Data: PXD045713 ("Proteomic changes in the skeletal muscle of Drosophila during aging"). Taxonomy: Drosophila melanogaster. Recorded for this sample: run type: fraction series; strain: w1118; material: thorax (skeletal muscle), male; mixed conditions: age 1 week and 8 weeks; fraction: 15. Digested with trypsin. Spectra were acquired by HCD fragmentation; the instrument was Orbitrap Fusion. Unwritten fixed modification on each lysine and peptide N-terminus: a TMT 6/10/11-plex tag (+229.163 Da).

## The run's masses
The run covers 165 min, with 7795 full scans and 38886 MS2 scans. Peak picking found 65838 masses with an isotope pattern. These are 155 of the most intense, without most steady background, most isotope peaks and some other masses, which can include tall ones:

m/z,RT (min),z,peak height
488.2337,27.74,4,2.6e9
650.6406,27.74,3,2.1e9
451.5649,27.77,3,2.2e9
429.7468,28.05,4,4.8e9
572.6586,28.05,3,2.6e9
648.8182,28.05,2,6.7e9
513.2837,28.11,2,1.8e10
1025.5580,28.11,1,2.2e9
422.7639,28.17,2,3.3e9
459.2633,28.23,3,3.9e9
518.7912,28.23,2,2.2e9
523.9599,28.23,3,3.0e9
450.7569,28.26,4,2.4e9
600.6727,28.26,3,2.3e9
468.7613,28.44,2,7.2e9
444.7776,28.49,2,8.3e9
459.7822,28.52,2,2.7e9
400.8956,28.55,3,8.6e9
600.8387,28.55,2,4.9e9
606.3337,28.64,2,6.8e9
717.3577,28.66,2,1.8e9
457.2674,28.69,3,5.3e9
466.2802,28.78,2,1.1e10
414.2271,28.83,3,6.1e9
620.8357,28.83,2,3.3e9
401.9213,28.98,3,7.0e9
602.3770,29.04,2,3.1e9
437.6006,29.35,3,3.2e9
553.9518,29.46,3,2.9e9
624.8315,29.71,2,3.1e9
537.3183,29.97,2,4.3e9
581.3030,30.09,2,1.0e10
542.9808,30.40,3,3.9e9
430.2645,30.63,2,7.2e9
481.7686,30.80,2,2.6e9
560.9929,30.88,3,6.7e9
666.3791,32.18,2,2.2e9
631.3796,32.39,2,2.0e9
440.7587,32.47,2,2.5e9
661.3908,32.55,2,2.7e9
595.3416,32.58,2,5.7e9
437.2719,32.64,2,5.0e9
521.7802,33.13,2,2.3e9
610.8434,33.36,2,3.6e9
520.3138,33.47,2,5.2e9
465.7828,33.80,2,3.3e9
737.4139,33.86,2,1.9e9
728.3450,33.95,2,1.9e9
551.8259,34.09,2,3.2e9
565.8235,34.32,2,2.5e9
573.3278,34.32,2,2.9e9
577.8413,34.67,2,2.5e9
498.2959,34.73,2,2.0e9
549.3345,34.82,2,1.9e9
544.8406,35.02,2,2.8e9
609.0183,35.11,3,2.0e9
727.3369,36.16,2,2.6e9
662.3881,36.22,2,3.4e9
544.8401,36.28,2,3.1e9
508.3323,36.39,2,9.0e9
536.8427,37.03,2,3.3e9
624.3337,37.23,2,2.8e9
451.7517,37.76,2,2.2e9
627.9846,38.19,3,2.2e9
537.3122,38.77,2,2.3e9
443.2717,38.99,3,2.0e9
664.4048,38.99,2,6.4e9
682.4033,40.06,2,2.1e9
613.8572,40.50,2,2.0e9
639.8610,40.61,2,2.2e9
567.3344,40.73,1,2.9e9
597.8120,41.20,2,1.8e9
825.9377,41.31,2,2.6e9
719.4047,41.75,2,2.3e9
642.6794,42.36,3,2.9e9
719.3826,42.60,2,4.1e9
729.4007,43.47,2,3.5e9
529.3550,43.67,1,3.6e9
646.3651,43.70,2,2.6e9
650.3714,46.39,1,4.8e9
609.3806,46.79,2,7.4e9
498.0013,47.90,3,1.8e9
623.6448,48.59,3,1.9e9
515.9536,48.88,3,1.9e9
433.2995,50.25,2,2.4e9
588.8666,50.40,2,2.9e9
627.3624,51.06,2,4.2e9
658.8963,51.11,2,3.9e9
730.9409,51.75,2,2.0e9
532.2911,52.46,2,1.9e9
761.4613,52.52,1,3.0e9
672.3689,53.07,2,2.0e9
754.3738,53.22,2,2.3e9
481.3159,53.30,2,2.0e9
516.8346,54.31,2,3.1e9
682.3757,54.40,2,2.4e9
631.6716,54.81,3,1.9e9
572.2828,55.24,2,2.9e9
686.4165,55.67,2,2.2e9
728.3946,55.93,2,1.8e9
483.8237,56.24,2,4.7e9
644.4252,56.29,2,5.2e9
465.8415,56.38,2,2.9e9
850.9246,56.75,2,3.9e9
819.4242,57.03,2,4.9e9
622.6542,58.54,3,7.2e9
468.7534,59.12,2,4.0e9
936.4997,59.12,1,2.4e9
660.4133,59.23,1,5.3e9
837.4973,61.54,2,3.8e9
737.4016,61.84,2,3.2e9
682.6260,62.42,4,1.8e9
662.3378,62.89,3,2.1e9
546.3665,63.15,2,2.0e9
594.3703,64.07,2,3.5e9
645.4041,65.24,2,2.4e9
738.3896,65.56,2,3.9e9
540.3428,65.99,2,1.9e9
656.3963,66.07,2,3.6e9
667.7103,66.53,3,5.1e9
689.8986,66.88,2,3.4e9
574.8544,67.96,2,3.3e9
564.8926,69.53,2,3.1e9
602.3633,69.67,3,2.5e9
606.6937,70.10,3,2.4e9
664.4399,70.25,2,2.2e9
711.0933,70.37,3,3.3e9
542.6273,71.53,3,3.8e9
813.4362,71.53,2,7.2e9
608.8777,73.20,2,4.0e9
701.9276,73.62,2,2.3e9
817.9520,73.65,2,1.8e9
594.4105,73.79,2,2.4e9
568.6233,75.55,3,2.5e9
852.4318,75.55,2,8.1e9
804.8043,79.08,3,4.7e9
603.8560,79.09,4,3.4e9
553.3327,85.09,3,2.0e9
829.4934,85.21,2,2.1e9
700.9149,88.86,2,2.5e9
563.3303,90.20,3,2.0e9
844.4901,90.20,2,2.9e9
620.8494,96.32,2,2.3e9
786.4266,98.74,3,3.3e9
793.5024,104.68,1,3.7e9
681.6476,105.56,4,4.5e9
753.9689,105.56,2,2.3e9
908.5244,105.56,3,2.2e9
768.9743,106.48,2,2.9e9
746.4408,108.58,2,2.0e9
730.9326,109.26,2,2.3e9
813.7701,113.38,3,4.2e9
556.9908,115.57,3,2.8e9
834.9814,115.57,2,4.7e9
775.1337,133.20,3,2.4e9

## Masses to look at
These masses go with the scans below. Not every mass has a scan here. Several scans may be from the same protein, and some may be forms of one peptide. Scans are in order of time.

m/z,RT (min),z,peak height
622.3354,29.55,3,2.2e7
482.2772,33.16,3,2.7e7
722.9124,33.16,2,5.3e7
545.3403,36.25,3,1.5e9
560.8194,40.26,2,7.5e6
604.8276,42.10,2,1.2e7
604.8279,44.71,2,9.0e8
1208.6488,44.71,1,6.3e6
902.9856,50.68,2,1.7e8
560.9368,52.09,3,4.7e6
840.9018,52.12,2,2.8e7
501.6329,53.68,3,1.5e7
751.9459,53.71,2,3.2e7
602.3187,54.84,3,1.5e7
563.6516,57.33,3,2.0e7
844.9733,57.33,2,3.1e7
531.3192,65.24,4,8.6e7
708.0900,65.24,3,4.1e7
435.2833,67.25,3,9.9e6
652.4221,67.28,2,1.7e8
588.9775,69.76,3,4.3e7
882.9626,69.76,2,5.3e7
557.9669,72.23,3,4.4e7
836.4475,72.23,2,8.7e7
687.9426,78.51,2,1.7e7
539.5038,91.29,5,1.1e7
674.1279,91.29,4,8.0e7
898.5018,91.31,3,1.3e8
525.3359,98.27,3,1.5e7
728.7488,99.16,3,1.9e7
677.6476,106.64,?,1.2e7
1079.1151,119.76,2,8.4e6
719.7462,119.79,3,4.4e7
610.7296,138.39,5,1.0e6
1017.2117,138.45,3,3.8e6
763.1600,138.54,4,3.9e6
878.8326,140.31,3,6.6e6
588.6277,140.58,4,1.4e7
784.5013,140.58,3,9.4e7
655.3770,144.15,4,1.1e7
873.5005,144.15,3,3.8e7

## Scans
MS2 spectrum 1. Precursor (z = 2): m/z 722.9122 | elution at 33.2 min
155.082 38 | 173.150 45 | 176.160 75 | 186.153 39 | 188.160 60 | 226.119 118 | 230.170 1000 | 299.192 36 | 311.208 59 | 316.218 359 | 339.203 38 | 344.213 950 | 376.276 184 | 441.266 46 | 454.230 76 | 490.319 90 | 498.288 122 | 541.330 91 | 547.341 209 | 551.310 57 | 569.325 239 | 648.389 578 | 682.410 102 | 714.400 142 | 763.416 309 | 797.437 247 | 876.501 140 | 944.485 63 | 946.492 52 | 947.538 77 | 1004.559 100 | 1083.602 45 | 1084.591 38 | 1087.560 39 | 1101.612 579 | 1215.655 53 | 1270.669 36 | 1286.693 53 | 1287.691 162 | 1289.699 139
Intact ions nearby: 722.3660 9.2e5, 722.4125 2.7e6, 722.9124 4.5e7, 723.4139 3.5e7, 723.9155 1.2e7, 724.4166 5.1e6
Best hit: NPGAIDTGNK
Confidence: 0.99
From: LD30822p (Dmel\CG6293, Q9VH02)
Peak identities: 155.082 PG internal, 226.119 PGA internal, 230.170 tag ion, 316.218 a1, 339.203 PGAI internal, 344.213 b1, 376.276 y1, 441.266 b2, 454.230 PGAID internal, 490.319 y2, 498.288 b3, 541.330 a4, 547.341 y3, 551.310 y9^2, 569.325 b4, 648.389 y4, 682.410 b5, 714.400 p-17^2, 763.416 y5, 797.437 b6, 876.501 y6, 947.538 y7, 1004.559 y8, 1083.602 y9-18, 1084.591 y9-17, 1101.612 y9

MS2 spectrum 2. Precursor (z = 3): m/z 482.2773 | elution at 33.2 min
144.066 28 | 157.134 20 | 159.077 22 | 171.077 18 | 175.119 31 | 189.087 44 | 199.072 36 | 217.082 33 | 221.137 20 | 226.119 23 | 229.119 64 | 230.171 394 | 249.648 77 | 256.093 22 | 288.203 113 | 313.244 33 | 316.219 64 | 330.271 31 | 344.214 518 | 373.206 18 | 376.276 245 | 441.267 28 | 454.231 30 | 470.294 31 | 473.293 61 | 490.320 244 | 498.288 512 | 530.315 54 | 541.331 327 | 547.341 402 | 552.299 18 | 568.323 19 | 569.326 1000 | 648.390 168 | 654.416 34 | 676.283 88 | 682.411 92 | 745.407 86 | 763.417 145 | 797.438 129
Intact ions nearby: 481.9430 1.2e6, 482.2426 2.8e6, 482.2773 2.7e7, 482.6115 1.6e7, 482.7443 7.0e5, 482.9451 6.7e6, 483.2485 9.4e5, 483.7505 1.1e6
Same neutral mass as scan 1, at another charge and at about the same time. Recurring here: that scan's b4, b5, b6, y1, y2, y3, y4 and y5.
Best hit: NPGAIDTGNK
Confidence: 0.99
From: LD30822p (Dmel\CG6293, Q9VH02)
Peak identities: 159.077 TG internal, 189.087 DT-28 internal, 199.072 DT-18 internal, 217.082 DT internal, 226.119 PGA internal, 229.119 ID internal, 230.171 tag ion, 316.219 a1, 344.214 b1, 373.206 y5-18^2, 376.276 y1, 441.267 b2, 454.231 PGAID internal, 470.294 a3, 473.293 y2-17, 490.320 y2, 498.288 b3, 530.315 y3-17, 541.331 a4, 547.341 y3, 552.299 b4-17, 569.326 b4, 648.390 y4, 654.416 a5, 682.411 b5, 745.407 y5-18, 763.417 y5, 797.438 b6

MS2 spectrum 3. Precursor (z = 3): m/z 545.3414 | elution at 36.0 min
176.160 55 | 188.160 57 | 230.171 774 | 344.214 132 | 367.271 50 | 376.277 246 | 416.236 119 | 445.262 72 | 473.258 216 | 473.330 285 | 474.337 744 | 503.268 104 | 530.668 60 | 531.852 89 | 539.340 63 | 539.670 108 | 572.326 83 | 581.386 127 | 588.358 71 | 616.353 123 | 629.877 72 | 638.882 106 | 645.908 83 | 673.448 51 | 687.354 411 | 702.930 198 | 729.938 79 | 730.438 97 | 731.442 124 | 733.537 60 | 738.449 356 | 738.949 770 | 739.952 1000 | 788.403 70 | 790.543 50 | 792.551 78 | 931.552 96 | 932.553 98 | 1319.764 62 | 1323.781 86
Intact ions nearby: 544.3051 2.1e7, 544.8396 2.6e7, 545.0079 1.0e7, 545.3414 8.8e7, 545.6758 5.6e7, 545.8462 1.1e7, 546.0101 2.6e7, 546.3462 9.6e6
Best hit: NEVDTIKK
Confidence: 0.99
From: RE37995p (mIF2, Q8MS23)
Peak identities: 230.171 tag ion, 344.214 b1, 367.271 y2^2, 376.277 y1, 445.262 a2, 473.258 b2, 474.337 y4^2, 531.852 y5^2, 539.340 p-18^3, 539.670 p-17^3, 572.326 b3, 581.386 y6^2, 629.877 b7^2, 645.908 y7^2, 687.354 b4, 733.537 y2, 788.403 b5

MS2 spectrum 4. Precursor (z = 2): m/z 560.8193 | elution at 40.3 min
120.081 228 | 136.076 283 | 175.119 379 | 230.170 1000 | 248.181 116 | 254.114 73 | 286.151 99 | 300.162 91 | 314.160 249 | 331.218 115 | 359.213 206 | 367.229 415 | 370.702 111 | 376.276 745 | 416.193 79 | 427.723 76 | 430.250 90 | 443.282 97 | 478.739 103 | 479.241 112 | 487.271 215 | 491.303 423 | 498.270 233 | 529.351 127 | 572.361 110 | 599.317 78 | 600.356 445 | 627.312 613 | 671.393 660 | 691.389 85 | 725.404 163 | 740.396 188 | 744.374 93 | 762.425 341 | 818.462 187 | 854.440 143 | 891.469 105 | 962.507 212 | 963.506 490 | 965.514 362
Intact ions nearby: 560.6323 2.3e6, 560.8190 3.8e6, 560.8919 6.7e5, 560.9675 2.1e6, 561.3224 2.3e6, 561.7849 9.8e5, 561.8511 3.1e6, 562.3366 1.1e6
Best hit: EAGLAFQR
Confidence: 0.99
From: Menage a trois, isoform A (metro, A1Z8G0)
Peak identities: 120.081 immonium F, 175.119 y1, 230.170 tag ion, 286.151 y2-17, 331.218 a1, 359.213 b1, 430.250 b2, 487.271 b3, 572.361 a4, 600.356 b4, 671.393 b5, 691.389 y6, 762.425 y7, 818.462 b6
Likely co-fragmented peptide: HMELNTYADK (3+), giving 376.276 y1, 491.303 y2, 498.270 b2, 627.312 b3, 725.404 y4, 740.396 b4, 854.440 b5

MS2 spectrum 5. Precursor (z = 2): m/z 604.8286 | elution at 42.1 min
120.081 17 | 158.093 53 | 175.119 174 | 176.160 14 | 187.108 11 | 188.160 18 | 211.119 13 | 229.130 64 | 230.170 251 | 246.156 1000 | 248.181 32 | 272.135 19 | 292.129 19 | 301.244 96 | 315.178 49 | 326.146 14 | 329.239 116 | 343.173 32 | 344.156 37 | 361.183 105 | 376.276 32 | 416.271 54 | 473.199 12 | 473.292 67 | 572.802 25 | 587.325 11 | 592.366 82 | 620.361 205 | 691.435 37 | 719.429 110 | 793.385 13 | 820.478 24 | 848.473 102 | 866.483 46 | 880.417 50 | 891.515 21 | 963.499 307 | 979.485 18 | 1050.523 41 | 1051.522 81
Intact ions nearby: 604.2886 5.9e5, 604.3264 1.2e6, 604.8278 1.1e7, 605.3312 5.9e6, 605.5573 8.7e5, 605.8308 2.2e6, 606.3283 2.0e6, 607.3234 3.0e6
Best hit: VSGFVEDAR
Confidence: 0.99
From: Succinate-semialdehyde dehydrogenase (Ssadh, Q9VBP6)
Peak identities: 120.081 immonium F, 158.093 y1-17, 175.119 y1, 229.130 y2-17, 230.170 tag ion, 246.156 y2, 292.129 SGF internal, 301.244 a1, 329.239 b1, 343.173 y3-18, 344.156 y3-17, 361.183 y3, 416.271 b2, 473.199 y4-17, 473.292 b3, 592.366 a4, 620.361 b4, 691.435 a5, 719.429 b5, 793.385 y7, 820.478 a6, 848.473 b6, 880.417 y8, 963.499 b7

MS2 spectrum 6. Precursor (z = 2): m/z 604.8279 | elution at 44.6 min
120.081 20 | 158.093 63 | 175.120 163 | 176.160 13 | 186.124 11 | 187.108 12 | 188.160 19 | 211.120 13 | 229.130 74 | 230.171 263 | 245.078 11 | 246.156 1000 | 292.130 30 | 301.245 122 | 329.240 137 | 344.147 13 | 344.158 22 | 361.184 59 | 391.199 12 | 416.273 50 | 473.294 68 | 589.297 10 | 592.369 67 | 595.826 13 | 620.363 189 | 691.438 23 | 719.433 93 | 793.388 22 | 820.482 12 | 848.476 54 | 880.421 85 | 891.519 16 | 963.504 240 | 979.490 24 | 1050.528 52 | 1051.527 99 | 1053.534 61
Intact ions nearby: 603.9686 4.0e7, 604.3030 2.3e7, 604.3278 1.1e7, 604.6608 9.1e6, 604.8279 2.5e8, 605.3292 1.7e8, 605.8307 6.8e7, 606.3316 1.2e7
The same precursor as scan 5, but 3 min later. The peaks in common include that scan's b5, b6, b7, y1, y2, y3, y7 and y8.
Best hit: VSGFVEDAR
Confidence: 0.99
From: Succinate-semialdehyde dehydrogenase (Ssadh, Q9VBP6)
Peak identities: 120.081 immonium F, 158.093 y1-17, 175.120 y1, 229.130 y2-17, 230.171 tag ion, 245.078 ED internal, 246.156 y2, 292.130 SGF internal, 301.245 a1, 329.240 b1, 344.147 VED internal, 344.158 y3-17, 361.184 y3, 391.199 SGFV internal, 416.273 b2, 473.294 b3, 589.297 y5, 592.369 a4, 595.826 p-18^2, 620.363 b4, 691.438 a5, 719.433 b5, 793.388 y7, 820.482 a6, 848.476 b6, 880.421 y8, 963.504 b7

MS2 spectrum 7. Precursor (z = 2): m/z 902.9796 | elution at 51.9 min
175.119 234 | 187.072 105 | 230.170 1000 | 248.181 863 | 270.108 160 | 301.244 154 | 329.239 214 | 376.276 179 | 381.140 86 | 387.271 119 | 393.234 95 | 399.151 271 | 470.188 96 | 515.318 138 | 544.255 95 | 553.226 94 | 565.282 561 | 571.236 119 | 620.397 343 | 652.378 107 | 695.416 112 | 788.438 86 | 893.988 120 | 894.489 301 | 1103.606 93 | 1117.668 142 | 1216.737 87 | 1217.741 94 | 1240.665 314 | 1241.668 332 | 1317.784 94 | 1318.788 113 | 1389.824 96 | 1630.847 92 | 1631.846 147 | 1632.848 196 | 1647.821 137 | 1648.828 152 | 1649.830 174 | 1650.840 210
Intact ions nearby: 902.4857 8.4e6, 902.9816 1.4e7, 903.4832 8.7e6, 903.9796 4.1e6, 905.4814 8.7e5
Best hit: YGDHTNTSLAEVLR
Confidence: 0.90
From: Calcium-transporting ATPase (PMCA, E6EK18)
Peak identities: 175.119 y1, 230.170 tag ion, 387.271 y3, 393.234 b1, 544.255 b8-18^2, 565.282 b3, 1103.606 y10, 1240.665 y11, 1241.668 y11 iso1

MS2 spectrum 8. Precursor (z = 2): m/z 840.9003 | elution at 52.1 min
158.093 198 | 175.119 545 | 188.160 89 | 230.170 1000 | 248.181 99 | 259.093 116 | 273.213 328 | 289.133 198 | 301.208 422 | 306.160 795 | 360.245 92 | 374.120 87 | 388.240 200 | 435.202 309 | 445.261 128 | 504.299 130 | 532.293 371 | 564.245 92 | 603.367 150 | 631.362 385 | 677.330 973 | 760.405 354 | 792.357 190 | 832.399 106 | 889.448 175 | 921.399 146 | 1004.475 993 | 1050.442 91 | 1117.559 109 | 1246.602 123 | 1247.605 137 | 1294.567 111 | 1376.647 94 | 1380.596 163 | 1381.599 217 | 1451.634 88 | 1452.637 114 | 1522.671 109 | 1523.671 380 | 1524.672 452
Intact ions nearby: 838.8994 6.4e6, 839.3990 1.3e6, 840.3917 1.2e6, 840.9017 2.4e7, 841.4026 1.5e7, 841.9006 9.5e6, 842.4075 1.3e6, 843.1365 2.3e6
Best hit: ASGSVEEDIEEMR
Confidence: 0.99
From: Glucose transporter type 1 (Glut1, Q8IRI6)
Peak identities: 158.093 y1-17, 175.119 y1, 230.170 tag ion, 259.093 EE internal, 273.213 a1, 289.133 y2-17, 301.208 b1, 306.160 y2, 360.245 a2, 374.120 EED internal, 388.240 b2, 435.202 y3, 445.261 b3, 504.299 a4, 532.293 b4, 564.245 y4, 603.367 a5, 631.362 b5, 677.330 y5, 760.405 b6, 792.357 y6, 889.448 b7, 921.399 y7, 1004.475 b8, 1050.442 y8, 1117.559 b9, 1246.602 b10, 1247.605 b10 iso1, 1380.596 y12, 1381.599 y12 iso1

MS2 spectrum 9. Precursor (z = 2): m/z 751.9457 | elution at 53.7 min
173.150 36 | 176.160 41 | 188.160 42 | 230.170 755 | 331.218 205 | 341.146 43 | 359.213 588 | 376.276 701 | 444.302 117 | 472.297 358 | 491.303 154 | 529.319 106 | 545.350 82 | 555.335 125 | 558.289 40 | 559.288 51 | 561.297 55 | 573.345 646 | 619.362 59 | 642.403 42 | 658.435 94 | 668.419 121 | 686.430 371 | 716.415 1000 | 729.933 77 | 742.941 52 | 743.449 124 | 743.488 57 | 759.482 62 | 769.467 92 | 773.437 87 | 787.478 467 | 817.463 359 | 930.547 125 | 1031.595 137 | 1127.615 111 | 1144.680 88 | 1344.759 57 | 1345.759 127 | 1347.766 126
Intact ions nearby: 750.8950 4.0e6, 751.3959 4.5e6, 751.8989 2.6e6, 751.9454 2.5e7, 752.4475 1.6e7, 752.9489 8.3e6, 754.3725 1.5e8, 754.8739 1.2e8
Best hit: ELTITPQDK
Confidence: 0.99
From: Phospholipase A2 activating protein homolog (Plap, Q9GUB1)
Peak identities: 230.170 tag ion, 331.218 a1, 341.146 PQD internal, 359.213 b1, 376.276 y1, 444.302 a2, 472.297 b2, 491.303 y2, 545.350 a3, 555.335 b3-18, 573.345 b3, 619.362 y3, 658.435 a4, 668.419 b4-18, 686.430 b4, 716.415 y4, 742.941 p-18^2, 759.482 a5, 769.467 b5-18, 787.478 b5, 817.463 y5, 930.547 y6, 1031.595 y7, 1127.615 b8, 1144.680 y8

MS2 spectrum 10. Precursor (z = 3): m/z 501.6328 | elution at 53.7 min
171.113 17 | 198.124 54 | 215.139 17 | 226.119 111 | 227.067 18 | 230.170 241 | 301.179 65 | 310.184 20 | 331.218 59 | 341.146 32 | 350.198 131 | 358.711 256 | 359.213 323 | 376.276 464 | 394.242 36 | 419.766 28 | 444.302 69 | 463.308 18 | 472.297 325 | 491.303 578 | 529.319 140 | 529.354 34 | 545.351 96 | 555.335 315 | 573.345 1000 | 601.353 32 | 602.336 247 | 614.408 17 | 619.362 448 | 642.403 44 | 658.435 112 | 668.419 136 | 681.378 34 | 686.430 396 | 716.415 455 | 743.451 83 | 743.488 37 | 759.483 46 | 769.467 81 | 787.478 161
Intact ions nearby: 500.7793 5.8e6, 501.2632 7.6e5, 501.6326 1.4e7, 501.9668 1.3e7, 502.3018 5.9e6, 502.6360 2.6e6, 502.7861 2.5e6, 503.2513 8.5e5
Same neutral mass as scan 9, in a different charge state and at about the same time. Recurring here: that scan's b2, b3, b4, b5, y1, y2, y3 and y4.
Best hit: ELTITPQDK
Confidence: 0.99
From: Phospholipase A2 activating protein homolog (Plap, Q9GUB1)
Peak identities: 198.124 PQ-28 internal, 215.139 LT internal, 226.119 PQ internal, 230.170 tag ion, 301.179 y3-18^2, 310.184 y3^2, 331.218 a1, 341.146 PQD internal, 350.198 y4-17^2, 358.711 y4^2, 359.213 b1, 376.276 y1, 444.302 a2, 472.297 b2, 491.303 y2, 545.351 a3, 555.335 b3-18, 573.345 b3, 601.353 y3-18, 602.336 y3-17, 619.362 y3, 658.435 a4, 668.419 b4-18, 686.430 b4, 716.415 y4, 759.483 a5, 769.467 b5-18, 787.478 b5

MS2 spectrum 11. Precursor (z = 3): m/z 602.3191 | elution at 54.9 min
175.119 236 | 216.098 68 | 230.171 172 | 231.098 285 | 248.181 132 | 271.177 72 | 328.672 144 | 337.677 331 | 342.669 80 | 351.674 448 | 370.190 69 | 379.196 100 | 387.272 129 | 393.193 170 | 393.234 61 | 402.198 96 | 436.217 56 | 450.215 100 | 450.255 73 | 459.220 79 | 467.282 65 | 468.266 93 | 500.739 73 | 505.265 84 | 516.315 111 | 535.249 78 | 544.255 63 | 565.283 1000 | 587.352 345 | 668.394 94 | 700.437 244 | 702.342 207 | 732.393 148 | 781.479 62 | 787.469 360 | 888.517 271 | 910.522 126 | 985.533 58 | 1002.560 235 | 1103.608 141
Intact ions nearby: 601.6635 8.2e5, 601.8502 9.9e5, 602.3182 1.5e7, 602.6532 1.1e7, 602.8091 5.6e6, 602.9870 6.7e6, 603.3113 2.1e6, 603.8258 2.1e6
Same neutral mass as scan 7, at another charge, but 3 min later. Recurring here: scan 7's b1, b3, y1, y3 and y10.
Best hit: YGDHTNTSLAEVLR
Confidence: 0.99
From: Calcium-transporting ATPase (PMCA, E6EK18)
Peak identities: 175.119 y1, 216.098 TN internal, 230.171 tag ion, 271.177 y2-17, 342.669 b4-18^2, 351.674 b4^2, 387.272 y3, 393.193 b5-18^2, 393.234 b1, 402.198 b5^2, 450.215 b6-18^2, 450.255 b2, 459.220 b6^2, 500.739 b7-18^2, 516.315 y4, 544.255 b8-18^2, 565.283 b3, 587.352 y5, 700.437 y6, 702.342 b4, 787.469 y7, 888.517 y8, 985.533 y9-17, 1002.560 y9, 1103.608 y10

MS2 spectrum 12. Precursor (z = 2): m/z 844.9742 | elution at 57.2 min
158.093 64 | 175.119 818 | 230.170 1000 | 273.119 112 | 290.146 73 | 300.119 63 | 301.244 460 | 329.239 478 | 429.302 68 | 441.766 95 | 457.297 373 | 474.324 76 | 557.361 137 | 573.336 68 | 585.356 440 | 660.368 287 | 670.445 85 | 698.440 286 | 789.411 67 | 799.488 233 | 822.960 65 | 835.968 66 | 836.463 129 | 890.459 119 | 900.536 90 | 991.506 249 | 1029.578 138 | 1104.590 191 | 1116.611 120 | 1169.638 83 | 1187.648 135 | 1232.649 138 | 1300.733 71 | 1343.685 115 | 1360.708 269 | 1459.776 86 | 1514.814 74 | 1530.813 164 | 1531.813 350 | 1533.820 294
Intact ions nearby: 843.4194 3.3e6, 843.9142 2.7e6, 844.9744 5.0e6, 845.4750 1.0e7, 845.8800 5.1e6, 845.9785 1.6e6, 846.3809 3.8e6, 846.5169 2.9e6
Best hit: VQQLTTESALVDR
Confidence: 0.99
From: Protein transport protein Sec31A (Sec31, A0A0B4LEZ1)
Peak identities: 158.093 y1-17, 175.119 y1, 230.170 tag ion, 273.119 y2-17, 290.146 y2, 301.244 a1, 329.239 b1, 429.302 a2, 457.297 b2, 557.361 a3, 573.336 y5, 585.356 b3, 660.368 y6, 670.445 a4, 698.440 b4, 789.411 y7, 799.488 b5, 835.968 p-18^2, 836.463 p-17^2, 890.459 y8, 900.536 b6, 991.506 y9, 1029.578 b7, 1104.590 y10, 1116.611 b8, 1169.638 b9-18, 1187.648 b9, 1232.649 y11, 1300.733 b10, 1343.685 y12-17, 1360.708 y12

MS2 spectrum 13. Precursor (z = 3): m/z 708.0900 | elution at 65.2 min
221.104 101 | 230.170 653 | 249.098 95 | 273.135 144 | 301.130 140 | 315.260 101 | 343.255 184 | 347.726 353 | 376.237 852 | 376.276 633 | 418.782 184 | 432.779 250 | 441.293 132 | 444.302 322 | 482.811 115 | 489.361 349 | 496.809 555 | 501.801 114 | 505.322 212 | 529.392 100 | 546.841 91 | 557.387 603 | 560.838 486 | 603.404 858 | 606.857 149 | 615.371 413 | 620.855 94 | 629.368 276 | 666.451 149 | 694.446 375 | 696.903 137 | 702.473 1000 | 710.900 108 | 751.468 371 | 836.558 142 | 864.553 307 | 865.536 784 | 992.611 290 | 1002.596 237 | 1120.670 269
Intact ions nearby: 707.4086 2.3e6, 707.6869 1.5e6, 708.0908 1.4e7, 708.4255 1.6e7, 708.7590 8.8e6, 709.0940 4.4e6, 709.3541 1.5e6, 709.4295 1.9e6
Best hit: LTLHGLQQHYVNLK
Confidence: 0.99
From: ATP-dependent RNA helicase WM6 (Hel25E, Q27268)
Peak identities: 230.170 tag ion, 273.135 HY-28 internal, 301.130 HY internal, 315.260 a1, 343.255 b1, 347.726 b4^2, 376.237 b5^2, 376.276 y1, 432.779 b6^2, 444.302 b2, 489.361 y2, 496.809 b7^2, 501.801 y6^2, 529.392 a3, 557.387 b3, 560.838 b8^2, 603.404 y3, 620.855 b9-17^2, 629.368 b9^2, 666.451 a4, 694.446 b4, 702.473 y4, 710.900 b10^2, 751.468 b5, 836.558 a6, 864.553 b6, 865.536 y5, 992.611 b7, 1002.596 y6, 1120.670 b8

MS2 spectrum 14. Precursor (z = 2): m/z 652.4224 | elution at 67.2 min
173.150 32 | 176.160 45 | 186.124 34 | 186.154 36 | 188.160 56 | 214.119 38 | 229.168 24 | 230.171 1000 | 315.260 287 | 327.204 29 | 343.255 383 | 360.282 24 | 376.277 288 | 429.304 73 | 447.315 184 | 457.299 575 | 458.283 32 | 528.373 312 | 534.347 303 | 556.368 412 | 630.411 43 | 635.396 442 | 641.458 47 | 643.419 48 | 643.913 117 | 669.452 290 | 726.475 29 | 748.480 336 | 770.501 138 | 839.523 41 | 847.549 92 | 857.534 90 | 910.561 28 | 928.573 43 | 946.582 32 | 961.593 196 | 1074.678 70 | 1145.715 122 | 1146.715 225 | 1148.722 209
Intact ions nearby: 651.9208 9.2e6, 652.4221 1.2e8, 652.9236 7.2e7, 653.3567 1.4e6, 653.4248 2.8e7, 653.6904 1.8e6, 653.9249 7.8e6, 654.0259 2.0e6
Best hit: LNVLTSAK
Confidence: 0.99
From: LD30822p (Dmel\CG6293, Q9VH02)
Peak identities: 186.124 NV-28 internal, 214.119 NV internal, 230.171 tag ion, 315.260 a1, 327.204 NVL internal, 343.255 b1, 376.277 y1, 429.304 a2, 447.315 y2, 457.299 b2, 528.373 a3, 534.347 y3, 556.368 b3, 635.396 y4, 641.458 a4, 643.419 p-18^2, 643.913 p-17^2, 669.452 b4, 748.480 y5, 770.501 b5, 839.523 b6-18, 847.549 y6, 857.534 b6, 910.561 b7-18, 928.573 b7, 961.593 y7

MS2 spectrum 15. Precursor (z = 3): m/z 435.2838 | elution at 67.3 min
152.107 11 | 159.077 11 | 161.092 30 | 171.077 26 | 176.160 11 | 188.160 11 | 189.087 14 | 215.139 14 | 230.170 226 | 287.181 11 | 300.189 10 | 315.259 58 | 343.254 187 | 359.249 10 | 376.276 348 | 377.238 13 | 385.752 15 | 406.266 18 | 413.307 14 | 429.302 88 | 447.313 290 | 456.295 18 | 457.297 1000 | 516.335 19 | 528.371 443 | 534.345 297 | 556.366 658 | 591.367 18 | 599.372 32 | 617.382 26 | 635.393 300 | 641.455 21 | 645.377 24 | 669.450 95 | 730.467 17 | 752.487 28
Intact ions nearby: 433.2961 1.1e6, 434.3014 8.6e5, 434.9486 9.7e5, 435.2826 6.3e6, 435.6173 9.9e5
Same neutral mass as scan 14, in a different charge state and at about the same time. Recurring here: scan 14's b1, b2, b3, b4, y1, y2, y3 and y4.
Best hit: LNVLTSAK
Confidence: 0.99
From: LD30822p (Dmel\CG6293, Q9VH02)
Peak identities: 159.077 SA internal, 161.092 TS-28 internal, 171.077 TS-18 internal, 189.087 TS internal, 215.139 LT internal, 230.170 tag ion, 315.259 a1, 343.254 b1, 359.249 y1-17, 376.276 y1, 429.302 a2, 447.313 y2, 457.297 b2, 516.335 y3-18, 528.371 a3, 534.345 y3, 556.366 b3, 617.382 y4-18, 635.393 y4, 641.455 a4, 669.450 b4, 730.467 y5-18, 752.487 b5-18

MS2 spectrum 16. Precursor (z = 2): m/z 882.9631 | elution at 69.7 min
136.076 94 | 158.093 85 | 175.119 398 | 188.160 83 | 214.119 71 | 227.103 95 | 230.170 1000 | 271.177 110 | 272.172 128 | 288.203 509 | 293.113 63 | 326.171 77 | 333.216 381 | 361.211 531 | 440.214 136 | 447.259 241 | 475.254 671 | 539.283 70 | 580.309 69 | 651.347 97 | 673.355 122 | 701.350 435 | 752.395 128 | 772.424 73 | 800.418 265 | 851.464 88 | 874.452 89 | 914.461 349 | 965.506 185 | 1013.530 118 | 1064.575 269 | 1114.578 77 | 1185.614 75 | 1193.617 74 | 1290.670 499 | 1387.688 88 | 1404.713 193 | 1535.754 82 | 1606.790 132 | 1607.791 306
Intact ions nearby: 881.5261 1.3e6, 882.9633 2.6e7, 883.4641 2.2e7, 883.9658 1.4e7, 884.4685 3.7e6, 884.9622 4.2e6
Best hit: MNPEVNVTAYELR
Confidence: 0.99
From: E1 ubiquitin-activating enzyme (Uba1, Q8T0L3)
Peak identities: 136.076 immonium Y, 158.093 y1-17, 175.119 y1, 214.119 VN internal, 227.103 PE internal, 230.170 tag ion, 271.177 y2-17, 288.203 y2, 293.113 YE internal, 326.171 PEV internal, 333.216 a1, 361.211 b1, 440.214 NPEV internal, 447.259 a2, 475.254 b2, 539.283 PEVNV internal, 580.309 y4, 651.347 y5, 673.355 a4, 701.350 b4, 752.395 y6, 772.424 a5, 800.418 b5, 851.464 y7, 874.452 p-17^2, 914.461 b6, 965.506 y8, 1013.530 b7, 1064.575 y9, 1114.578 b8, 1185.614 b9, 1193.617 y10, 1290.670 y11, 1387.688 y12-17, 1404.713 y12

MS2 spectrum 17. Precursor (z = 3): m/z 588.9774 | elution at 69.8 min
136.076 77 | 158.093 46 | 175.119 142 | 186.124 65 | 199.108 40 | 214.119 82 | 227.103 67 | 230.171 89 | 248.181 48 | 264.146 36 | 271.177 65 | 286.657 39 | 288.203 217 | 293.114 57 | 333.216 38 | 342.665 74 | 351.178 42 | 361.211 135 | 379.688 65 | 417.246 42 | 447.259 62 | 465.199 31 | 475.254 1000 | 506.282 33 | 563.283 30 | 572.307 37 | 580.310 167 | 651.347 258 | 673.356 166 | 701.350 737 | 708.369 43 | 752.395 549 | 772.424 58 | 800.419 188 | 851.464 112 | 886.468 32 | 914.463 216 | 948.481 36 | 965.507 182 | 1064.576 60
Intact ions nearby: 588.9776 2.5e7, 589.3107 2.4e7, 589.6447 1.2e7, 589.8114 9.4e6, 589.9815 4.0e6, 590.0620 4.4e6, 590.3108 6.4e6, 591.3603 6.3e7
Same neutral mass as scan 16, in a different charge state and at about the same time. Recurring here: scan 16's y1, y2, y4, y5, y6, y7, y8 and y9.
Best hit: MNPEVNVTAYELR
Confidence: 0.99
From: E1 ubiquitin-activating enzyme (Uba1, Q8T0L3)
Peak identities: 136.076 immonium Y, 158.093 y1-17, 175.119 y1, 186.124 VN-28 internal, 199.108 PE-28 internal, 214.119 VN internal, 227.103 PE internal, 230.171 tag ion, 271.177 y2-17, 288.203 y2, 293.114 YE internal, 333.216 a1, 361.211 b1, 417.246 y3, 447.259 a2, 465.199 TAYE internal, 475.254 b2, 563.283 y4-17, 572.307 b3, 580.310 y4, 651.347 y5, 673.356 a4, 701.350 b4, 752.395 y6, 772.424 a5, 800.419 b5, 851.464 y7, 886.468 a6, 914.463 b6, 948.481 y8-17, 965.507 y8, 1064.576 y9

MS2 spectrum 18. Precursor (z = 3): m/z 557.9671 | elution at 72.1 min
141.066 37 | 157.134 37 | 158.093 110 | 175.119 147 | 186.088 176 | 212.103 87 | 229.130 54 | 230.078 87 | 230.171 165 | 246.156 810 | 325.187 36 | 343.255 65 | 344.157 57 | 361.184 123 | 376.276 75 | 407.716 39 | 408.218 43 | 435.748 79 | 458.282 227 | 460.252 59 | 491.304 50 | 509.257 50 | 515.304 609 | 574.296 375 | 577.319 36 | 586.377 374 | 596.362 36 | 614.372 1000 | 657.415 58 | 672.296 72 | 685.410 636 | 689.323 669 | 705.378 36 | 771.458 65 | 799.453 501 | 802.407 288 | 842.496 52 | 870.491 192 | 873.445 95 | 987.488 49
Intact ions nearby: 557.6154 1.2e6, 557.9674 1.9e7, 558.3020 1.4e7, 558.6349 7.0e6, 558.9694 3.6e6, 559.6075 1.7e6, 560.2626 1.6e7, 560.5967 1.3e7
Best hit: LDGVANALDNVDAR
Confidence: 0.99
From: E1 ubiquitin-activating enzyme (Uba1, Q8T0L3)
Peak identities: 158.093 y1-17, 175.119 y1, 186.088 AN internal, 229.130 y2-17, 230.078 DN internal, 230.171 tag ion, 246.156 y2, 343.255 b1, 344.157 y3-17, 361.184 y3, 458.282 b2, 460.252 y4, 515.304 b3, 574.296 y5, 586.377 a4, 596.362 b4-18, 614.372 b4, 657.415 a5, 672.296 y6-17, 685.410 b5, 689.323 y6, 771.458 a6, 799.453 b6, 802.407 y7, 842.496 a7, 870.491 b7, 873.445 y8, 987.488 y9

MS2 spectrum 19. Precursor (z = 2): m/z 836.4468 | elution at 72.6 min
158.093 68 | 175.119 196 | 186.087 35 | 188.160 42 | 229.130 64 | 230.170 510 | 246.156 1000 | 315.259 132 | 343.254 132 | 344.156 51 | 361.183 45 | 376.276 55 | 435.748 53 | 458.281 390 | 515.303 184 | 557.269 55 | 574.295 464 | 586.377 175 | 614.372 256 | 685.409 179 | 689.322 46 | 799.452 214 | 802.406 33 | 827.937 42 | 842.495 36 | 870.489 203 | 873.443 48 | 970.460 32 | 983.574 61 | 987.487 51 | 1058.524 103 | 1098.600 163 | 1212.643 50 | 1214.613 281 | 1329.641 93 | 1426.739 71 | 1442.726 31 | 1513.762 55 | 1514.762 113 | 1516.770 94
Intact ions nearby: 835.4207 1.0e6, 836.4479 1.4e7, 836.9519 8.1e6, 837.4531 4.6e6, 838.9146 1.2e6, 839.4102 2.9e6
The same neutral mass as scan 18, at another charge and at about the same time. Shared peaks include that scan's y1, y2, y3, y5, y6, y7, y8 and y9.
Best hit: LDGVANALDNVDAR
Confidence: 0.99
From: E1 ubiquitin-activating enzyme (Uba1, Q8T0L3)
Peak identities: 158.093 y1-17, 175.119 y1, 186.087 AN internal, 229.130 y2-17, 230.170 tag ion, 246.156 y2, 315.259 a1, 343.254 b1, 344.156 y3-17, 361.183 y3, 458.281 b2, 515.303 b3, 557.269 y5-17, 574.295 y5, 586.377 a4, 614.372 b4, 685.409 b5, 689.322 y6, 799.452 b6, 802.406 y7, 827.937 p-17^2, 842.495 a7, 870.489 b7, 873.443 y8, 970.460 y9-17, 983.574 b8, 987.487 y9, 1058.524 y10, 1098.600 b9, 1212.643 b10, 1214.613 y12, 1329.641 y13, 1426.739 b12

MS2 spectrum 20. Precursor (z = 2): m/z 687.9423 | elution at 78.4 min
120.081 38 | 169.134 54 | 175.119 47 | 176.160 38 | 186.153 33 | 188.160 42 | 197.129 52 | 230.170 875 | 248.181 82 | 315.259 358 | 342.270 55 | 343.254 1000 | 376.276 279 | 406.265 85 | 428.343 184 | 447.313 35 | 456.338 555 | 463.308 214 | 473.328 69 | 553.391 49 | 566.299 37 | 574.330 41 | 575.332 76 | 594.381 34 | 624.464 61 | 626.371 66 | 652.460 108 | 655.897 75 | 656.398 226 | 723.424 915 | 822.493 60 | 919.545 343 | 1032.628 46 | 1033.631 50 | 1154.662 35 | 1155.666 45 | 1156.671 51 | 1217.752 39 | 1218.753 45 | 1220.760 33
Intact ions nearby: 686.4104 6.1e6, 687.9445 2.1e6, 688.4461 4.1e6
Best hit: LIPVPYSK
Confidence: 0.99
From: Calcium-transporting ATPase (PMCA, E6EK18)
Peak identities: 169.134 PV-28 internal, 197.129 PV internal, 230.170 tag ion, 315.259 a1, 343.254 b1, 376.276 y1, 428.343 a2, 456.338 b2, 463.308 y2, 553.391 b3, 624.464 a4, 626.371 y3, 652.460 b4, 723.424 y4, 822.493 y5, 919.545 y6, 1032.628 y7, 1033.631 y7 iso1

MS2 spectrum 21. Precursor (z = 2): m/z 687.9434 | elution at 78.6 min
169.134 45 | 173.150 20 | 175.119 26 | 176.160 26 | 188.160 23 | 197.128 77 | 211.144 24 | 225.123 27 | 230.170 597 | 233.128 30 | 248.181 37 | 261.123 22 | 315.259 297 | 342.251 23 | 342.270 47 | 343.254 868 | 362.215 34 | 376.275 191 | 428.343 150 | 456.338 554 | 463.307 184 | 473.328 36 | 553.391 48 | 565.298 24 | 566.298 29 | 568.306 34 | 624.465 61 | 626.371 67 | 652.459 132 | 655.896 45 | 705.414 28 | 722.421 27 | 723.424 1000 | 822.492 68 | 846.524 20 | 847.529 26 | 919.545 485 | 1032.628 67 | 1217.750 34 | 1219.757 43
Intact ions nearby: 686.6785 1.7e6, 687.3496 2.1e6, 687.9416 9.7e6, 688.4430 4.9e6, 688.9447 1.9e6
Same precursor as scan 20 and at about the same time. Recurring here: scan 20's b4, y1, y2, y3, y4, y5, y6 and y7.
Best hit: LIPVPYSK
Confidence: 0.99
From: Calcium-transporting ATPase (PMCA, E6EK18)
Peak identities: 169.134 PV-28 internal, 197.128 PV internal, 211.144 IP internal, 230.170 tag ion, 233.128 PY-28 internal, 261.123 PY internal, 315.259 a1, 343.254 b1, 362.215 y4^2, 376.275 y1, 428.343 a2, 456.338 b2, 463.307 y2, 553.391 b3, 624.465 a4, 626.371 y3, 652.459 b4, 705.414 y4-18, 723.424 y4, 822.492 y5, 919.545 y6, 1032.628 y7

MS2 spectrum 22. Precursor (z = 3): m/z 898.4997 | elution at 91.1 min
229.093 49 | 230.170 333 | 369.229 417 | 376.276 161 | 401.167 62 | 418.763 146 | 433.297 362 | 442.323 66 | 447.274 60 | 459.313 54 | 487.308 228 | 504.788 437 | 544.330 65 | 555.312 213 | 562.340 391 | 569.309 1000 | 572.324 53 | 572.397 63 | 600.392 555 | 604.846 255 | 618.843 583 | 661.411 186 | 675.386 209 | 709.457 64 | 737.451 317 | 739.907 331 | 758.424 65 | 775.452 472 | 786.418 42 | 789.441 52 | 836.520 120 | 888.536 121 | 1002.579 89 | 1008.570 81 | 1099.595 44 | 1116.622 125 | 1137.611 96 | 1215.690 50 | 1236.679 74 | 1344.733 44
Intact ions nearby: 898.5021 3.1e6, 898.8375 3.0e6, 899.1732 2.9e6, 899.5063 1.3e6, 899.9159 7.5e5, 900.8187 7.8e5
Best hit: SGLIHVGDEVIEVNNINVEGK
Confidence: 0.99
From: Menage a trois, isoform A (metro, A1Z8G0)
Peak identities: 229.093 NN internal, 230.170 tag ion, 369.229 b5^2, 376.276 y1, 401.167 VGDE internal, 418.763 b6^2, 433.297 y2, 447.274 b7^2, 459.313 a3, 487.308 b3, 504.788 b8^2, 544.330 y3-18, 562.340 y3, 569.309 b9^2, 572.397 a4, 600.392 b4, 618.843 b10^2, 661.411 y4, 675.386 b11^2, 709.457 a5, 737.451 b5, 739.907 b12^2, 758.424 y5-17, 775.452 y5, 789.441 b13^2, 836.520 b6, 888.536 y6, 1002.579 y7, 1008.570 b8, 1099.595 y8-17, 1116.622 y8, 1137.611 b9, 1215.690 y9, 1236.679 b10, 1344.733 y10

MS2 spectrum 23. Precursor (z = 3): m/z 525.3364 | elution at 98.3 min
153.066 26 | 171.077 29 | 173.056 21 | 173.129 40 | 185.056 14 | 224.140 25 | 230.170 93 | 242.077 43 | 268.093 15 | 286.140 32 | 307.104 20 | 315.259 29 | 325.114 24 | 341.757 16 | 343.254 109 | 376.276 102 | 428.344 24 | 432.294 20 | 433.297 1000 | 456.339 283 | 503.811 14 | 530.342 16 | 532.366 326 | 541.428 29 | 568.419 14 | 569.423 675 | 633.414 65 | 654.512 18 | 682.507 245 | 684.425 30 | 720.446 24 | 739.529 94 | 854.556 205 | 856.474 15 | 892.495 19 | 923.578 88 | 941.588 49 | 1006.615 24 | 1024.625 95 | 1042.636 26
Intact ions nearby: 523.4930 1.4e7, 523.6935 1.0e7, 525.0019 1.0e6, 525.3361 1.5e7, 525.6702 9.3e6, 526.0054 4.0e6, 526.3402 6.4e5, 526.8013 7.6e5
Best hit: LILIGDSTVGK
Confidence: 0.99
From: RE37651p (Rab39, Q8SYS5)
Peak identities: 173.056 GD internal, 230.170 tag ion, 286.140 IGD internal, 315.259 a1, 343.254 b1, 376.276 y1, 428.344 a2, 433.297 y2, 456.339 b2, 532.366 y3, 541.428 a3, 569.423 b3, 633.414 y4, 654.512 a4, 682.507 b4, 720.446 y5, 739.529 b5, 854.556 b6, 892.495 y7, 923.578 b7-18, 941.588 b7, 1024.625 b8-18, 1042.636 b8

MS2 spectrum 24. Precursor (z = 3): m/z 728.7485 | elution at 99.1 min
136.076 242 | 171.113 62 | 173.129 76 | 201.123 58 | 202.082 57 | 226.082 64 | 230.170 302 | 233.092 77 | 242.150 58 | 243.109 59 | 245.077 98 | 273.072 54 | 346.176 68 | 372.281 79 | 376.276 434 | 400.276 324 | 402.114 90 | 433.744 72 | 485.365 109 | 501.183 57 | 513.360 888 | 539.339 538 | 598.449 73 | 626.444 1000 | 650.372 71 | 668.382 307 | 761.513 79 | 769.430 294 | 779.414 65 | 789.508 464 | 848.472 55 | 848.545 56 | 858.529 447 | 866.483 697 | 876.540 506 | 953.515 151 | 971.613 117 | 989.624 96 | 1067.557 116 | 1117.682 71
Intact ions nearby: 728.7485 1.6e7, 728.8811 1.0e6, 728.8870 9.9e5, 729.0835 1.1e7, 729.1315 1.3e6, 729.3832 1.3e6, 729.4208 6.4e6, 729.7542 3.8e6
Best hit: GLIIYSLQNSPTEYK
Confidence: 0.99
From: Protein Rae1 (Rae1, Q9W2E7)
Peak identities: 136.076 immonium Y, 173.129 SL-28 internal, 201.123 SL internal, 202.082 NS internal, 230.170 tag ion, 242.150 LQ internal, 243.109 QN internal, 372.281 a2, 376.276 y1, 400.276 b2, 433.744 y5^2, 485.365 a3, 513.360 b3, 539.339 y2, 598.449 a4, 626.444 b4, 650.372 y3-18, 668.382 y3, 761.513 a5, 769.430 y4, 789.508 b5, 848.472 y5-18, 848.545 a6, 858.529 b6-18, 866.483 y5, 876.540 b6, 953.515 y6, 971.613 b7-18, 989.624 b7, 1067.557 y7, 1117.682 b8

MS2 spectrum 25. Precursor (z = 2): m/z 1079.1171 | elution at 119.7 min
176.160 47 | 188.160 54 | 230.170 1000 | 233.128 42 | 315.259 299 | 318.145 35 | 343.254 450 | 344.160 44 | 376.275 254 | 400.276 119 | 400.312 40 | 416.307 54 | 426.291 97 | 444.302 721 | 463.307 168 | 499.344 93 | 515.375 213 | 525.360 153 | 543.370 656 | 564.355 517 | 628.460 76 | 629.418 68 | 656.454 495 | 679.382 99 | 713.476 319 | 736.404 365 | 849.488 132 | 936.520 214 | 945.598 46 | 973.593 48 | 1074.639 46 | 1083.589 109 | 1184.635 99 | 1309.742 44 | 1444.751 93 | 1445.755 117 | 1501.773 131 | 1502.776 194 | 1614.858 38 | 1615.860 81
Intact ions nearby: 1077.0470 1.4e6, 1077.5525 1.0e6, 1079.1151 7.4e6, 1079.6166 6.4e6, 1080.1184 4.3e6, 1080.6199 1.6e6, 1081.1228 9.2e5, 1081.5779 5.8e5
Best hit: ITVLGPYTFSIGDTSK
Confidence: 0.99
From: E1 ubiquitin-activating enzyme (Uba1, Q8T0L3)
Peak identities: 230.170 tag ion, 315.259 a1, 318.145 GPY internal, 343.254 b1, 376.275 y1, 416.307 a2, 426.291 b2-18, 444.302 b2, 463.307 y2, 515.375 a3, 525.360 b3-18, 543.370 b3, 564.355 y3, 628.460 a4, 656.454 b4, 679.382 y4, 713.476 b5, 736.404 y5, 849.488 y6, 936.520 y7, 945.598 a7, 973.593 b7, 1074.639 b8, 1083.589 y8, 1184.635 y9, 1444.751 y11, 1445.755 y11 iso1, 1501.773 y12, 1502.776 y12 iso1, 1614.858 y13

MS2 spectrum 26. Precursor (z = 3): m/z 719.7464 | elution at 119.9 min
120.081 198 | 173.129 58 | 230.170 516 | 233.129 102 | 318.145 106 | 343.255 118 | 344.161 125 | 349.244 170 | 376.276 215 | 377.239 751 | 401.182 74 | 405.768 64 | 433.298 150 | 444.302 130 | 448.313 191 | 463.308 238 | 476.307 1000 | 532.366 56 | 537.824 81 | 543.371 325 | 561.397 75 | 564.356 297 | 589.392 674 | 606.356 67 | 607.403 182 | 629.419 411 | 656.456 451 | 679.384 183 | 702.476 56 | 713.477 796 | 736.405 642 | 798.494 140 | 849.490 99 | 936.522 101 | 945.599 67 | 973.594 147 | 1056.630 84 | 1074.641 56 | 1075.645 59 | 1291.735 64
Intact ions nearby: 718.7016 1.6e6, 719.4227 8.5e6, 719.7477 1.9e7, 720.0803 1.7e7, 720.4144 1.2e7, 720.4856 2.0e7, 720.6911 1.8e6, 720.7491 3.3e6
Same neutral mass as scan 25, in a different charge state and at about the same time. The peaks in common include scan 25's b8, y1, y2, y3, y4, y5, y6 and y7.
Best hit: ITVLGPYTFSIGDTSK
Confidence: 0.99
From: E1 ubiquitin-activating enzyme (Uba1, Q8T0L3)
Peak identities: 120.081 immonium F, 230.170 tag ion, 318.145 GPY internal, 343.255 b1, 376.276 y1, 444.302 b2, 463.308 y2, 543.371 b3, 564.356 y3, 656.456 b4, 679.384 y4, 713.477 b5, 736.405 y5, 849.490 y6, 936.522 y7, 945.599 a7, 973.594 b7, 1056.630 b8-18, 1074.641 b8, 1075.645 b8 iso1

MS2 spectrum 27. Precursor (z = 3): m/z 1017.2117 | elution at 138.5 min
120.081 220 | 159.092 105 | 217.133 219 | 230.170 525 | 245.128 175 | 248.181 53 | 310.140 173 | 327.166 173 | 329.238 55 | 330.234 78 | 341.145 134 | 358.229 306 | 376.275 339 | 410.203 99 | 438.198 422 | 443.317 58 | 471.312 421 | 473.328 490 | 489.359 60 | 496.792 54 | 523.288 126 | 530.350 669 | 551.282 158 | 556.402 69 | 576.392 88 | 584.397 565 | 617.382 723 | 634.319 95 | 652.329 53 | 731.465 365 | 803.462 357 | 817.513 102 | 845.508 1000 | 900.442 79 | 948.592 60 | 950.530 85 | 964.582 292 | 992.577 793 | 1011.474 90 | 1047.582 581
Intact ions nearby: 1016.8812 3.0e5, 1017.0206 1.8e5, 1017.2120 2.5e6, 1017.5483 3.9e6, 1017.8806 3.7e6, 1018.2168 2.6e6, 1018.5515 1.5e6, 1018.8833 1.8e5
Best hit: QLLFNFPPDQITSSGQPFWSGPK
Confidence: 0.99
From: E1 ubiquitin-activating enzyme (Uba1, Q8T0L3)
Peak identities: 120.081 immonium F, 159.092 immonium W, 217.133 FP-28 internal, 230.170 tag ion, 245.128 FP internal, 310.140 PPD internal, 330.234 a1, 341.145 PDQ internal, 358.229 b1, 376.275 y1, 438.198 PPDQ internal, 443.317 a2, 471.312 b2, 473.328 y2, 530.350 y3, 551.282 PPDQI internal, 556.402 a3, 584.397 b3, 617.382 y4, 652.329 PPDQIT internal, 731.465 b4, 803.462 y5, 817.513 a5, 845.508 b5, 950.530 y6, 964.582 a6, 992.577 b6, 1047.582 y7

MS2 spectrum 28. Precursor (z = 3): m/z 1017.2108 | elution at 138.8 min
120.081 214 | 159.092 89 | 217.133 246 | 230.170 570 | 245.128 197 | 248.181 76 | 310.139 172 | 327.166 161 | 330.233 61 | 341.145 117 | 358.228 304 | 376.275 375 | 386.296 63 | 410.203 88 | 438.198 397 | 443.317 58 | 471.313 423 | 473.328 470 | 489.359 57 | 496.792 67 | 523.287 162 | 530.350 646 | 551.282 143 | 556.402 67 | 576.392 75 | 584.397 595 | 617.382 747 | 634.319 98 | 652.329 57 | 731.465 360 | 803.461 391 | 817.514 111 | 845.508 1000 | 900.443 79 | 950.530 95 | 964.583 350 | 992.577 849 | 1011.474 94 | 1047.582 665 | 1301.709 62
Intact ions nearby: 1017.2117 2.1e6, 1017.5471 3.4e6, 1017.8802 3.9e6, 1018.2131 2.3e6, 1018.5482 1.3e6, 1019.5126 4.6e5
Same precursor as scan 27 and at about the same time. Recurring here: that scan's b6, y1, y2, y3, y4, y5, y6 and y7.
Best hit: QLLFNFPPDQITSSGQPFWSGPK
Confidence: 0.99
From: E1 ubiquitin-activating enzyme (Uba1, Q8T0L3)
Peak identities: 120.081 immonium F, 159.092 immonium W, 217.133 FP-28 internal, 230.170 tag ion, 245.128 FP internal, 310.139 PPD internal, 330.233 a1, 341.145 PDQ internal, 358.228 b1, 376.275 y1, 438.198 PPDQ internal, 443.317 a2, 471.313 b2, 473.328 y2, 530.350 y3, 551.282 PPDQI internal, 556.402 a3, 584.397 b3, 617.382 y4, 652.329 PPDQIT internal, 731.465 b4, 803.461 y5, 817.514 a5, 845.508 b5, 950.530 y6, 964.583 a6, 992.577 b6, 1047.582 y7, 1301.709 b9

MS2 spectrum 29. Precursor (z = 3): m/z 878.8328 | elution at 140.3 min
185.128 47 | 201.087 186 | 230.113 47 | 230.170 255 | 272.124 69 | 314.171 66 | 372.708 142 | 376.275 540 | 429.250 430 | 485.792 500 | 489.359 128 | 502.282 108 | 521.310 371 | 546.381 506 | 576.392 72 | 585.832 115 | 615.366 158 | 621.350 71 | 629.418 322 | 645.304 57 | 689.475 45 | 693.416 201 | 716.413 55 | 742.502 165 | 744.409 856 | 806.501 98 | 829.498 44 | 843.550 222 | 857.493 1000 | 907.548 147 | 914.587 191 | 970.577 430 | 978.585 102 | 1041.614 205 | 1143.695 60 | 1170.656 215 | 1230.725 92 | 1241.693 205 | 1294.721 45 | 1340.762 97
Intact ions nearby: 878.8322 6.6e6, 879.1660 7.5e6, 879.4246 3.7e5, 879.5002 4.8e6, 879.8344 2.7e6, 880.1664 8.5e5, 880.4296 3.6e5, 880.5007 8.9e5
Best hit: GTNLELLAEAVSTQATLM[+15.9949]GLK
Confidence: 0.99
From: RE37995p (mIF2, Q8MS23)
Peak identities: 185.128 LA internal, 201.087 AE internal, 230.113 TQ internal, 230.170 tag ion, 272.124 AEA internal, 314.171 LAE internal, 376.275 y1, 489.359 y2, 502.282 b3, 546.381 y3, 615.366 b4, 629.418 y4-64, 693.416 y4, 716.413 a5, 742.502 y5-64, 744.409 b5, 806.501 y5, 829.498 a6, 843.550 y6-64, 857.493 b6, 907.548 y6, 914.587 y7-64, 970.577 b7, 978.585 y7, 1041.614 b8, 1143.695 y9-64, 1170.656 b9, 1230.725 y10-64, 1241.693 b10, 1294.721 y10, 1340.762 b11

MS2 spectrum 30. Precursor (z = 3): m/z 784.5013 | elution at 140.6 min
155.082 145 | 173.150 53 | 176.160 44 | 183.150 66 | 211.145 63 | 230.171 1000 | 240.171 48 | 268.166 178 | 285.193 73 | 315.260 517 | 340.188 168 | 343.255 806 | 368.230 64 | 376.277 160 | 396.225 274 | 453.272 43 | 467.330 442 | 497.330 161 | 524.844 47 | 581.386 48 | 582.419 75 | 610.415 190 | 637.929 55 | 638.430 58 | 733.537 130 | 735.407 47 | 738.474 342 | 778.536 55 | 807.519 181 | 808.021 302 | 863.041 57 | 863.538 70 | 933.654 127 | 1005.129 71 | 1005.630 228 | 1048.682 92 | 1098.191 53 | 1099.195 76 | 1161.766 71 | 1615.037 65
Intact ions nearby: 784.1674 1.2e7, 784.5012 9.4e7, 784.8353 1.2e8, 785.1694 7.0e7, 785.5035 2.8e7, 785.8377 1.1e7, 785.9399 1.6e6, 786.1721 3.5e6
Best hit: LPGIQPLEILDSIKK
Confidence: 0.99
From: E1 ubiquitin-activating enzyme (Uba1, Q8T0L3)
Peak identities: 155.082 PG internal, 183.150 PL-28 internal, 211.145 PL internal, 230.171 tag ion, 268.166 PGI internal, 315.260 a1, 340.188 PLE internal, 343.255 b1, 376.277 y1, 396.225 PGIQ internal, 453.272 PLEI internal, 467.330 y4^2, 497.330 b3, 524.844 y5^2, 581.386 y6^2, 582.419 a4, 610.415 b4, 637.929 y7^2, 638.430 y7^2 iso1, 733.537 y2, 738.474 b5, 807.519 y10^2, 808.021 y10^2 iso1, 863.041 y11-17^2, 863.538 y11-17^2 iso1, 933.654 y4, 1005.129 y14^2, 1048.682 y5, 1161.766 y6

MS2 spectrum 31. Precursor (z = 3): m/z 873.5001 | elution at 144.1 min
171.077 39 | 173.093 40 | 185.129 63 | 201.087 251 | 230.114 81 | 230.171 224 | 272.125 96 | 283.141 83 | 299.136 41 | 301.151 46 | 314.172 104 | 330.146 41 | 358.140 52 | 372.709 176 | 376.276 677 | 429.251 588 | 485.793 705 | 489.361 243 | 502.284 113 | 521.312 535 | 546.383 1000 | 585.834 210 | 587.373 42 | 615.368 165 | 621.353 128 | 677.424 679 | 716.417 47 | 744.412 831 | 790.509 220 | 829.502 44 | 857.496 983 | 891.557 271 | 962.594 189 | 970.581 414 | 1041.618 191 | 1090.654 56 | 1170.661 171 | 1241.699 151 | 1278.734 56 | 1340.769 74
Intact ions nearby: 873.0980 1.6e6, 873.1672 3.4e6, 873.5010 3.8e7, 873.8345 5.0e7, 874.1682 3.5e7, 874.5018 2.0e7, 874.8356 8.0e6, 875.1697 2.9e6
Against scan 29, this peptide measures about 16.00 Da lighter. The peaks in common include that scan's b7, b8, b9, b10, b11, y1, y2 and y3. Moved by the same mass: scan 29's y4 to 677.424, y5 to 790.509, y6 to 891.557, y7 to 962.594, y10 to 1278.734.
Best hit: GTNLELLAEAVSTQATLMGLK
Confidence: 0.99
From: RE37995p (mIF2, Q8MS23)
Peak identities: 173.093 AT internal, 185.129 LA internal, 201.087 AE internal, 230.114 TQ internal, 230.171 tag ion, 272.125 AEA internal, 283.141 TQA-18 internal, 301.151 TQA internal, 314.172 LAE internal, 376.276 y1, 489.361 y2, 502.284 b3, 546.383 y3, 587.373 a4, 615.368 b4, 677.424 y4, 716.417 y12-17^2, 744.412 b5, 790.509 y5, 829.502 a6, 857.496 b6, 891.557 y6, 962.594 y7, 970.581 b7, 1041.618 b8, 1090.654 y8, 1170.661 b9, 1241.699 b10, 1278.734 y10, 1340.769 b11

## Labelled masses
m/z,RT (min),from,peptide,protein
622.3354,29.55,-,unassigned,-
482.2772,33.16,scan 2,NPGAIDTGNK,LD30822p (Q9VH02)
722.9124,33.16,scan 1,NPGAIDTGNK,LD30822p (Q9VH02)
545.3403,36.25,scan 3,NEVDTIKK,mIF2
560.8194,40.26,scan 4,EAGLAFQR,metro
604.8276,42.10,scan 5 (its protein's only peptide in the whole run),VSGFVEDAR,Ssadh (rests on one peptide)
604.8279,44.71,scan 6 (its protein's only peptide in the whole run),VSGFVEDAR,Ssadh (rests on one peptide)
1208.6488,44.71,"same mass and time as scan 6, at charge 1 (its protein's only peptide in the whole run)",VSGFVEDAR,Ssadh (rests on one peptide)
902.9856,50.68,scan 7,YGDHTNTSLAEVLR,PMCA
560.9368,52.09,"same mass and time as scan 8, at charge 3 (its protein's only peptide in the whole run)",ASGSVEEDIEEMR,Glut1 (rests on one peptide)
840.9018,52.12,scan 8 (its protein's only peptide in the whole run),ASGSVEEDIEEMR,Glut1 (rests on one peptide)
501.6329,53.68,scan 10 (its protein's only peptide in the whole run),ELTITPQDK,Plap (rests on one peptide)
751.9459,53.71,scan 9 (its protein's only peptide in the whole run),ELTITPQDK,Plap (rests on one peptide)
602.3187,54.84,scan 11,YGDHTNTSLAEVLR,PMCA
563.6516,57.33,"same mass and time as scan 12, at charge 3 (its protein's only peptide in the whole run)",VQQLTTESALVDR,Sec31 (rests on one peptide)
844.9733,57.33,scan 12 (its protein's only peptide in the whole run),VQQLTTESALVDR,Sec31 (rests on one peptide)
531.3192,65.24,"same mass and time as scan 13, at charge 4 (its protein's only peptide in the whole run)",LTLHGLQQHYVNLK,Hel25E (rests on one peptide)
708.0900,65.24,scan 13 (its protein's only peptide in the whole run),LTLHGLQQHYVNLK,Hel25E (rests on one peptide)
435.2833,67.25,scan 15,LNVLTSAK,LD30822p (Q9VH02)
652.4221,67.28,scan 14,LNVLTSAK,LD30822p (Q9VH02)
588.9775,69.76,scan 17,MNPEVNVTAYELR,Uba1
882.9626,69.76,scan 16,MNPEVNVTAYELR,Uba1
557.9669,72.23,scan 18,LDGVANALDNVDAR,Uba1
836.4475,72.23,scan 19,LDGVANALDNVDAR,Uba1
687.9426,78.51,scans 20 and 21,LIPVPYSK,PMCA
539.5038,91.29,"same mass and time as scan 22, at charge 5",SGLIHVGDEVIEVNNINVEGK,metro
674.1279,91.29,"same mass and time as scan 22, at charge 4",SGLIHVGDEVIEVNNINVEGK,metro
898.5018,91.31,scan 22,SGLIHVGDEVIEVNNINVEGK,metro
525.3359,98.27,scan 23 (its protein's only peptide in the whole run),LILIGDSTVGK,Rab39 (rests on one peptide)
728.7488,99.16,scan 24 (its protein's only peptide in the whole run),GLIIYSLQNSPTEYK,Rae1 (rests on one peptide)
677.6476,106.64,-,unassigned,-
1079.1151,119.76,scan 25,ITVLGPYTFSIGDTSK,Uba1
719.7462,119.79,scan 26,ITVLGPYTFSIGDTSK,Uba1
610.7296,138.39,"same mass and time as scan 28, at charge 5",QLLFNFPPDQITSSGQPFWSGPK,Uba1
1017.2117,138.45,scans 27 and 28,QLLFNFPPDQITSSGQPFWSGPK,Uba1
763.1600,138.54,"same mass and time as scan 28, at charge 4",QLLFNFPPDQITSSGQPFWSGPK,Uba1
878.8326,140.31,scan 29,GTNLELLAEAVSTQATLM[+15.9949]GLK,mIF2
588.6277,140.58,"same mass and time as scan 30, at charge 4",LPGIQPLEILDSIKK,Uba1
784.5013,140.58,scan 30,LPGIQPLEILDSIKK,Uba1
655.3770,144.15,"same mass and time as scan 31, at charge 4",GTNLELLAEAVSTQATLMGLK,mIF2
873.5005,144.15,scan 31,GTNLELLAEAVSTQATLMGLK,mIF2

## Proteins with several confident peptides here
- Scans 1, 2, 14 and 15: 2 peptides of LD30822p (Dmel\CG6293, Q9VH02). These scans cover residues 291-298 and 475-484 of its 573 residues.
- Scans 3, 29 and 31: 2 peptides of RE37995p (mIF2, Q8MS23). These scans cover residues 310-330 and 650-657 of its 696 residues.
- Scans 4 and 22: 2 peptides of Menage a trois, isoform A (metro, A1Z8G0). These scans cover residues 188-208 and 262-269 of its 595 residues.
- Scans 7, 11, 20 and 21: 2 peptides of Calcium-transporting ATPase (PMCA, E6EK18). These scans cover residues 1124-1131 and 1152-1165 of its 1210 residues.
- Scans 16, 17, 18, 19, 25, 26, 27, 28 and 30: 5 peptides of E1 ubiquitin-activating enzyme (Uba1, Q8T0L3). These scans cover residues 412-427, 674-686, 703-716, 814-828 and 859-881 of its 1191 residues.